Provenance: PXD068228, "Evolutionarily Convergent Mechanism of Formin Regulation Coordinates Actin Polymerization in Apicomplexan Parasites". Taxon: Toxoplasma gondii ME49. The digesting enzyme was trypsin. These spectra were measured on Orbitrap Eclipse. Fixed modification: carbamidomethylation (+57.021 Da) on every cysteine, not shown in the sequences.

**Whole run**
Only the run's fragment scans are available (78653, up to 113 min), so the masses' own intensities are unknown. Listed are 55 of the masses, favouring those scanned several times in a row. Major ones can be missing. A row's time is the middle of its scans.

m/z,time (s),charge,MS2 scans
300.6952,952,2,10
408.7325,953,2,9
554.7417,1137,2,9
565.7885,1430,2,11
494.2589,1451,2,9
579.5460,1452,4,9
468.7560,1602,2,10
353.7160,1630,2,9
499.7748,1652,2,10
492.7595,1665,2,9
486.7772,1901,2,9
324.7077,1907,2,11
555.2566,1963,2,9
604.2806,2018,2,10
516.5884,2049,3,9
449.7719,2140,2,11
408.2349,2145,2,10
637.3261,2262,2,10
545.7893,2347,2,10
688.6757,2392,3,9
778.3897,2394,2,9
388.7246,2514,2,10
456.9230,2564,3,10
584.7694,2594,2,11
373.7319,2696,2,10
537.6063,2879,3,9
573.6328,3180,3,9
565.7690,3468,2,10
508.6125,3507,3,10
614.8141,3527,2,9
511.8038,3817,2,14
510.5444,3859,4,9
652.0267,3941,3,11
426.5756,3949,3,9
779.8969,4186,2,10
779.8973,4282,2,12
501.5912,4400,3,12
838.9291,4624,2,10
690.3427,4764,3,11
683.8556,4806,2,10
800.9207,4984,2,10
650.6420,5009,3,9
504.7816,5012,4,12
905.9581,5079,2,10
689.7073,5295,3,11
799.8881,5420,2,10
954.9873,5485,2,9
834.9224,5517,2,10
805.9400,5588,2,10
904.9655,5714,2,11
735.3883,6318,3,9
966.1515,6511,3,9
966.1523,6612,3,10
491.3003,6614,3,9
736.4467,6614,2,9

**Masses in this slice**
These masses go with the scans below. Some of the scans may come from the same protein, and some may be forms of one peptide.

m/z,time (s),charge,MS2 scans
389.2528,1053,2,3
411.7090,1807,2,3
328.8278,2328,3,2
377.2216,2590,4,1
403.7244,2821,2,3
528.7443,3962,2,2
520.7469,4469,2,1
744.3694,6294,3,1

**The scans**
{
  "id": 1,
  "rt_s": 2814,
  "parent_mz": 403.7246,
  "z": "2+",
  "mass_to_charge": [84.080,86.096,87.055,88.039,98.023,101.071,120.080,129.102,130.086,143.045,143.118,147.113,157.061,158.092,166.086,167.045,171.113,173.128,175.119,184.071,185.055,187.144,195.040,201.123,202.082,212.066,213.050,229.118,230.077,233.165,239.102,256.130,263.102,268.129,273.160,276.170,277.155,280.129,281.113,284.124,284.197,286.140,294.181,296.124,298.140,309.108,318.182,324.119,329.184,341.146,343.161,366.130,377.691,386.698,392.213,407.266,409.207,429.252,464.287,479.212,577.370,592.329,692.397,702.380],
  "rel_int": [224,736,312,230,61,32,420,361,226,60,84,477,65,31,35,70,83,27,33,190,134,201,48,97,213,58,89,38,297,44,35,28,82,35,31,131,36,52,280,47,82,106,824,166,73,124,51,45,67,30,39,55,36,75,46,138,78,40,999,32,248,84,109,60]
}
Candidate sequences:
  NDIGLFK (confidence 99%)
Source protein: FACT complex subunit SSRP1 (SSRP1, A0A125YVQ6)
Ions assigned: 147.113 -> y1, 294.181 -> y2, 407.266 -> y3, 464.287 -> y4, 577.370 -> y5, 692.397 -> y6, 230.077 -> b2, 343.161 -> b3, 129.102 -> y1-H2O, 130.086 -> y1-NH3, 276.170 -> y2-H2O, 277.155 -> y2-NH3, 212.066 -> b2-H2O, 213.050 -> b2-NH3, 87.055 -> a1, 202.082 -> a2, 143.118 -> internal-IG-CO, 171.113 -> internal-IG, 201.123 -> internal-DI-CO, 229.118 -> internal-DI, 284.197 -> internal-IGL, 286.140 -> internal-DIG, 318.182 -> internal-GLF, 84.080 -> imm(K-NH3), 86.096 -> imm(L/I), 88.039 -> imm(D), 120.080 -> imm(F)

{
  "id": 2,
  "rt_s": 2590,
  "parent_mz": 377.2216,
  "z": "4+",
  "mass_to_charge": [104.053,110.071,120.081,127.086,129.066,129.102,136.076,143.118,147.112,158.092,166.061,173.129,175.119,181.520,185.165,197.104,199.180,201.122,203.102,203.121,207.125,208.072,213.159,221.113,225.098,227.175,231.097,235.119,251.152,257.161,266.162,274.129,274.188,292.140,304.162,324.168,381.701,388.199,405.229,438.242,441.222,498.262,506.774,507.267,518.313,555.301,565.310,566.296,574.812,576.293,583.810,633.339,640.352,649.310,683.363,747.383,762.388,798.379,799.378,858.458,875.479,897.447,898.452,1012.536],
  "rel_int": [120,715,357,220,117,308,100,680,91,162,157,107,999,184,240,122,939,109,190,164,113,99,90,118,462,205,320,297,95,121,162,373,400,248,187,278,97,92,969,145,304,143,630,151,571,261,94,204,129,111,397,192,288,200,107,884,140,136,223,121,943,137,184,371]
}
Candidate sequences:
  ILLGPHKNDLMVR (confidence 99%)
Source protein: FACT complex subunit SSRP1 (SSRP1, A0A125YVQ6)
Ions assigned: 175.119 -> y1, 274.188 -> y2, 405.229 -> y3, 518.313 -> y4, 633.339 -> y5, 747.383 -> y6, 875.479 -> y7, 438.242 -> y7 2+, 1012.536 -> y8, 506.774 -> y8 2+, 555.301 -> y9 2+, 583.810 -> y10 2+, 640.352 -> y11 2+, 227.175 -> b2, 158.092 -> y1-NH3, 257.161 -> y2-NH3, 388.199 -> y3-NH3, 858.458 -> y7-NH3, 498.262 -> y8-NH3 2+, 199.180 -> a2, 207.125 -> internal-PH-CO, 235.119 -> internal-PH, 266.162 -> internal-HK, 292.140 -> internal-GPH, 104.053 -> imm(M), 110.071 -> imm(H)

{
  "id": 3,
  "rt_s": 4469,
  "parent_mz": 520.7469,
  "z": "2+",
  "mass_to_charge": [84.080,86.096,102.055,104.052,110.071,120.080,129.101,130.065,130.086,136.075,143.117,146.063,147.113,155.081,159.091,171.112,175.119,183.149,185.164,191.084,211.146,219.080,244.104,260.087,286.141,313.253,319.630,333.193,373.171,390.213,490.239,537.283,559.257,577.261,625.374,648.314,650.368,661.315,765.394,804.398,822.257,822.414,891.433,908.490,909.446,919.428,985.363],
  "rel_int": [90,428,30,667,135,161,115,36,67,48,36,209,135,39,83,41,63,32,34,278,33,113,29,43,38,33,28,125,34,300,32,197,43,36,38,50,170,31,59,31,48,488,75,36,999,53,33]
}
Candidate sequences:
  MSGDLFGWK (confidence 99%)
Source protein: FACT complex subunit SSRP1 (SSRP1, A0A125YVQ6)
Ions assigned: 147.113 -> y1, 333.193 -> y2, 390.213 -> y3, 537.283 -> y4, 650.368 -> y5, 765.394 -> y6, 822.414 -> y7, 909.446 -> y8, 219.080 -> b2, 129.101 -> y1-H2O, 130.086 -> y1-NH3, 804.398 -> y7-H2O, 891.433 -> y8-H2O, 191.084 -> a2, 260.087 -> internal-SGD, 286.141 -> internal-GDL, 373.171 -> internal-SGDL, 84.080 -> imm(K-NH3), 86.096 -> imm(L/I), 104.052 -> imm(M), 120.080 -> imm(F), 159.091 -> imm(W)

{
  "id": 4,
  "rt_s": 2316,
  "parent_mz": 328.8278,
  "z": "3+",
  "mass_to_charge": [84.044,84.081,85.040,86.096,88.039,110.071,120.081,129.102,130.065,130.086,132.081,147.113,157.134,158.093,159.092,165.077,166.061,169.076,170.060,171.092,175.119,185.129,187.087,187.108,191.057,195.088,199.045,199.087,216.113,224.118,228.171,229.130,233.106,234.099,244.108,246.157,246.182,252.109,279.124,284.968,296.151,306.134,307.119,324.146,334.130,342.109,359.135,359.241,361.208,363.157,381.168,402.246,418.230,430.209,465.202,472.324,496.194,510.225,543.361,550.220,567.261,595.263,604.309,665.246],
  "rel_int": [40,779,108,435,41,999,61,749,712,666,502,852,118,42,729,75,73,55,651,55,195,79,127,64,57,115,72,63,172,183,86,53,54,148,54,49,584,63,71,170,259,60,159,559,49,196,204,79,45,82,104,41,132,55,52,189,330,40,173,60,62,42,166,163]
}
Candidate sequences:
  GWHWGDVK (confidence 99%)
Source protein: FACT complex subunit SSRP1 (SSRP1, A0A125YVQ6)
Ions assigned: 147.113 -> y1, 246.182 -> y2, 361.208 -> y3, 418.230 -> y4, 604.309 -> y5, 244.108 -> b2, 381.168 -> b3, 129.102 -> y1-H2O, 130.086 -> y1-NH3, 228.171 -> y2-H2O, 363.157 -> b3-H2O, 216.113 -> a2, 359.135 -> internal-WGD, 496.194 -> internal-HWGD, 510.225 -> internal-WHW, 84.081 -> imm(K-NH3), 88.039 -> imm(D), 110.071 -> imm(H), 159.092 -> imm(W)

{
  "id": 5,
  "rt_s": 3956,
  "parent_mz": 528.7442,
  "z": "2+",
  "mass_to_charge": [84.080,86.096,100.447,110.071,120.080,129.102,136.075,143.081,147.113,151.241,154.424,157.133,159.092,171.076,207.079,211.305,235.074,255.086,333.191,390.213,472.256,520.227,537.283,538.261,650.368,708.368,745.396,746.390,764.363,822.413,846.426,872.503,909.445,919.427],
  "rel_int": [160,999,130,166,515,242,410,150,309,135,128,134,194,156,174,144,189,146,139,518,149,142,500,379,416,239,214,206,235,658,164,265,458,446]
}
Compared with scan 3, the neutral mass is about 15.99 Da heavier. The peaks in common include that scan's y1, y2, y3, y4, y5, y7 and y8. Shifted by that mass: scan 3's b2 to 235.074.
Candidate sequences:
  M[+15.9949]SGDLFGWK (confidence 99%)
Source protein: FACT complex subunit SSRP1 (SSRP1, A0A125YVQ6)
Ions assigned: 147.113 -> y1, 333.191 -> y2, 390.213 -> y3, 537.283 -> y4, 650.368 -> y5, 822.413 -> y7, 909.445 -> y8, 235.074 -> b2, 129.102 -> y1-H2O, 171.076 -> b2-CH4SO, 207.079 -> a2, 520.227 -> precursor-NH3 2+, 84.080 -> imm(K-NH3), 86.096 -> imm(L/I), 120.080 -> imm(F), 159.092 -> imm(W)

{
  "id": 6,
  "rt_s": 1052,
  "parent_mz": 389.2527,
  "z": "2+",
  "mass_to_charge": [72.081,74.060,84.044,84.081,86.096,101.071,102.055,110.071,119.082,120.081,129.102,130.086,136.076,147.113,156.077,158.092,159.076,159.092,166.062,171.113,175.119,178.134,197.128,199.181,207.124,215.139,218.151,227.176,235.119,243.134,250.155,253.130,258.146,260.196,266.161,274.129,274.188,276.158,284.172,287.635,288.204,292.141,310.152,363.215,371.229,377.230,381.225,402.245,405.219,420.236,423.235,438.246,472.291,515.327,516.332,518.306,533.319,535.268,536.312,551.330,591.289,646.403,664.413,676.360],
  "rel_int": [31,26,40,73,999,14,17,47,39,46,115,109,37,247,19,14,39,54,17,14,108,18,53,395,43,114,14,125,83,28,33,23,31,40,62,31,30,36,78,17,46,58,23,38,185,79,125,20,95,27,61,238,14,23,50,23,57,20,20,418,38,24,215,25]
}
Against scan 2, the neutral mass is about 728.37 Da lighter. The peaks in common include scan 2's b2. Shifted by that mass: scan 2's y7 to 147.113 (y1 here), y8 to 284.172 (y2 here).
Candidate sequences:
  ILLGPHK (confidence 98%)
Source protein: FACT complex subunit SSRP1 (SSRP1, A0A125YVQ6)
Ions assigned: 147.113 -> y1, 284.172 -> y2, 381.225 -> y3, 438.246 -> y4, 551.330 -> y5, 664.413 -> y6, 227.176 -> b2, 129.102 -> y1-H2O, 130.086 -> y1-NH3, 266.161 -> y2-H2O, 363.215 -> y3-H2O, 420.236 -> y4-H2O, 199.181 -> a2, 171.113 -> internal-LG, 207.124 -> internal-PH-CO, 235.119 -> internal-PH, 292.141 -> internal-GPH, 84.081 -> imm(K-NH3), 86.096 -> imm(L/I), 110.071 -> imm(H)

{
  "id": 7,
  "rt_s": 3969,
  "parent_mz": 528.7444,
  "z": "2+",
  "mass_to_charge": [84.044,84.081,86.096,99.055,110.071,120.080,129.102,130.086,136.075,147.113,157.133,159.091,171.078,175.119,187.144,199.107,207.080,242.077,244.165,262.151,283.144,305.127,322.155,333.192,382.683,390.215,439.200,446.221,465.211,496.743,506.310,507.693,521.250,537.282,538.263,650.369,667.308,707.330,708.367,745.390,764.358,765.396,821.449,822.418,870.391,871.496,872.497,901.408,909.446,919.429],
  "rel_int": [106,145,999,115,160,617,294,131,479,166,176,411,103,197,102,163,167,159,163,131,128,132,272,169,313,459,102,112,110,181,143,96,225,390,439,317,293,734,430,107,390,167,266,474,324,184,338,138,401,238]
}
The same precursor as scan 5 and at about the same time. Shared peaks include scan 5's y1, y2, y3, y4, y5, y7 and y8.
Candidate sequences:
  M[+15.9949]SGDLFGWK (confidence 99%)
Source protein: FACT complex subunit SSRP1 (SSRP1, A0A125YVQ6)
Ions assigned: 147.113 -> y1, 333.192 -> y2, 390.215 -> y3, 537.282 -> y4, 650.369 -> y5, 765.396 -> y6, 822.418 -> y7, 909.446 -> y8, 129.102 -> y1-H2O, 130.086 -> y1-NH3, 446.221 -> y8-H2O 2+, 171.078 -> b2-CH4SO, 207.080 -> a2, 496.743 -> precursor-CH4SO 2+, 84.081 -> imm(K-NH3), 86.096 -> imm(L/I), 120.080 -> imm(F), 159.091 -> imm(W)
Apparently also in the isolation window: GIVHVSDLPEFESR/3 at m/z 528.94, with 175.119 -> y1, 262.151 -> y2, 506.310 -> b5, 538.263 -> y4, 667.308 -> y5, 708.367 -> b7, 764.358 -> y6, 821.449 -> b8

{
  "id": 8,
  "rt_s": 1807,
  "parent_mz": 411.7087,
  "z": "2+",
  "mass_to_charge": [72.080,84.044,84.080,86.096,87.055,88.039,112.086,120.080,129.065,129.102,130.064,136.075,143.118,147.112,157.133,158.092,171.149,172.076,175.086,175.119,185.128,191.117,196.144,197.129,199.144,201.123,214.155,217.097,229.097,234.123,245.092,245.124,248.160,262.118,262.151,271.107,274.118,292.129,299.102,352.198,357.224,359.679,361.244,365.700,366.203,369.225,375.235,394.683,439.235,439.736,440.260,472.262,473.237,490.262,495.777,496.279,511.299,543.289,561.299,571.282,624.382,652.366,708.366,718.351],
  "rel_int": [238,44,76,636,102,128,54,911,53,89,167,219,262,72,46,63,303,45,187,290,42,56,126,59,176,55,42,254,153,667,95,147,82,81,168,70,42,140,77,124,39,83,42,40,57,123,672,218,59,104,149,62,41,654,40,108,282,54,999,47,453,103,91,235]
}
Candidate sequences:
  NFADLSR (confidence 99%)
Source protein: FACT complex subunit SSRP1 (SSRP1, A0A125YVQ6)
Ions assigned: 175.119 -> y1, 262.151 -> y2, 375.235 -> y3, 490.262 -> y4, 561.299 -> y5, 708.366 -> y6, 262.118 -> b2, 158.092 -> y1-NH3, 245.124 -> y2-NH3, 357.224 -> y3-H2O, 473.237 -> y4-NH3, 543.289 -> y5-H2O, 245.092 -> b2-NH3, 87.055 -> a1, 234.123 -> a2, 201.123 -> internal-LS, 86.096 -> imm(L/I), 88.039 -> imm(D), 112.086 -> imm(R-NH3), 120.080 -> imm(F)

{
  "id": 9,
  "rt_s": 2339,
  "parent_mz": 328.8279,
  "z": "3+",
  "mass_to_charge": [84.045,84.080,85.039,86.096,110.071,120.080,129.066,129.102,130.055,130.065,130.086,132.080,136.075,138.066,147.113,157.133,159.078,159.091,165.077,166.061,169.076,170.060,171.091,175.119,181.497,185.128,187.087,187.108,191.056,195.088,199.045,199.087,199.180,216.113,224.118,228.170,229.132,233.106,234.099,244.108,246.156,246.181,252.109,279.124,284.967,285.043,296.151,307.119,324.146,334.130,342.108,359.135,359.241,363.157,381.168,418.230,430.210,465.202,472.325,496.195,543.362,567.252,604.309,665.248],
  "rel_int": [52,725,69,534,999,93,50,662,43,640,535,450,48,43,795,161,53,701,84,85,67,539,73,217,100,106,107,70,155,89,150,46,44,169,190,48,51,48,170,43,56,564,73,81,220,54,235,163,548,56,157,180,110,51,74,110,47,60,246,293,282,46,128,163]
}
The same precursor as scan 4 and at about the same time. Recurring here: that scan's b2, b3, y1, y2, y4 and y5.
Candidate sequences:
  GWHWGDVK (confidence 99%)
Source protein: FACT complex subunit SSRP1 (SSRP1, A0A125YVQ6)
Ions assigned: 147.113 -> y1, 246.181 -> y2, 418.230 -> y4, 604.309 -> y5, 244.108 -> b2, 381.168 -> b3, 567.252 -> b4, 129.102 -> y1-H2O, 130.086 -> y1-NH3, 228.170 -> y2-H2O, 363.157 -> b3-H2O, 216.113 -> a2, 359.135 -> internal-WGD, 496.195 -> internal-HWGD, 84.080 -> imm(K-NH3), 110.071 -> imm(H), 159.091 -> imm(W)

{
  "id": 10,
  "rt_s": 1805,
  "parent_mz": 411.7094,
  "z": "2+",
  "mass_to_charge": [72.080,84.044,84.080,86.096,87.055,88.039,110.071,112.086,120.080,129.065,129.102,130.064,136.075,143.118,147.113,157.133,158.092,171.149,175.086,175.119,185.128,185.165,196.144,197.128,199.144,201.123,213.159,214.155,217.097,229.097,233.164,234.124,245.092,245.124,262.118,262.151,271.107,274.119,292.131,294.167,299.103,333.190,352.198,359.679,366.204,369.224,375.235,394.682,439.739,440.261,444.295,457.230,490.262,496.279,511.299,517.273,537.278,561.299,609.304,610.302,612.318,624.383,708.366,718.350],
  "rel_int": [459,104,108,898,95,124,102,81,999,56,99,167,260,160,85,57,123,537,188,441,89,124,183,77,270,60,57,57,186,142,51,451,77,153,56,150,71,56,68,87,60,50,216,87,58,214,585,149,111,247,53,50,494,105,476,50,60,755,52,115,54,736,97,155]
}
The same precursor as scan 8 and at about the same time. Shared peaks include scan 8's b2, y1, y2, y3, y4, y5 and y6.
Candidate sequences:
  NFADLSR (confidence 99%)
Source protein: FACT complex subunit SSRP1 (SSRP1, A0A125YVQ6)
Ions assigned: 175.119 -> y1, 262.151 -> y2, 375.235 -> y3, 490.262 -> y4, 561.299 -> y5, 708.366 -> y6, 262.118 -> b2, 158.092 -> y1-NH3, 245.124 -> y2-NH3, 245.092 -> b2-NH3, 87.055 -> a1, 234.124 -> a2, 201.123 -> internal-LS, 86.096 -> imm(L/I), 88.039 -> imm(D), 112.086 -> imm(R-NH3), 120.080 -> imm(F)

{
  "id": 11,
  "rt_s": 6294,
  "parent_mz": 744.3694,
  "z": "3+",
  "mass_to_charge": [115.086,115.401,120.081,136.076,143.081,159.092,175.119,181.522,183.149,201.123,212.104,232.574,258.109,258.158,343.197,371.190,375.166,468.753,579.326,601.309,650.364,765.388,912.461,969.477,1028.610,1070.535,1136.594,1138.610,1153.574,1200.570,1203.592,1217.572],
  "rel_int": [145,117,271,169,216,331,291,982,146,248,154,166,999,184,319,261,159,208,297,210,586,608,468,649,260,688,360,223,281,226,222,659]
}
Candidate sequences:
  AADIVSASWIM[+15.9949]TGFDAYQLR (confidence 90%)
Source protein: FACT complex subunit SSRP1 (SSRP1, A0A125YVQ6)
Ions assigned: 175.119 -> y1, 579.326 -> y4, 650.364 -> y5, 765.388 -> y6, 912.461 -> y7, 969.477 -> y8, 1070.535 -> y9, 1217.572 -> y10, 143.081 -> b2, 258.109 -> b3, 371.190 -> b4, 115.086 -> a2, 343.197 -> a4, 120.081 -> imm(F), 136.076 -> imm(Y), 159.092 -> imm(W)

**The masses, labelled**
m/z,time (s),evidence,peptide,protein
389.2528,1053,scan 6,ILLGPHK,SSRP1
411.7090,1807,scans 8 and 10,NFADLSR,SSRP1
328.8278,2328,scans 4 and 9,GWHWGDVK,SSRP1
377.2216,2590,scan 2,ILLGPHKNDLMVR,SSRP1
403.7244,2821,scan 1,NDIGLFK,SSRP1
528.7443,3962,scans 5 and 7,M[+15.9949]SGDLFGWK,SSRP1
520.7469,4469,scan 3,MSGDLFGWK,SSRP1
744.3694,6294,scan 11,AADIVSASWIM[+15.9949]TGFDAYQLR,SSRP1

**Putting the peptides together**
- Scans 1, 2, 3, 4, 5, 6, 7, 8, 9, 10 and 11: 7 peptides of FACT complex subunit SSRP1 (SSRP1, A0A125YVQ6). These scans cover residues 38-53, 65-97, 105-111 and 130-137 of its 539 residues.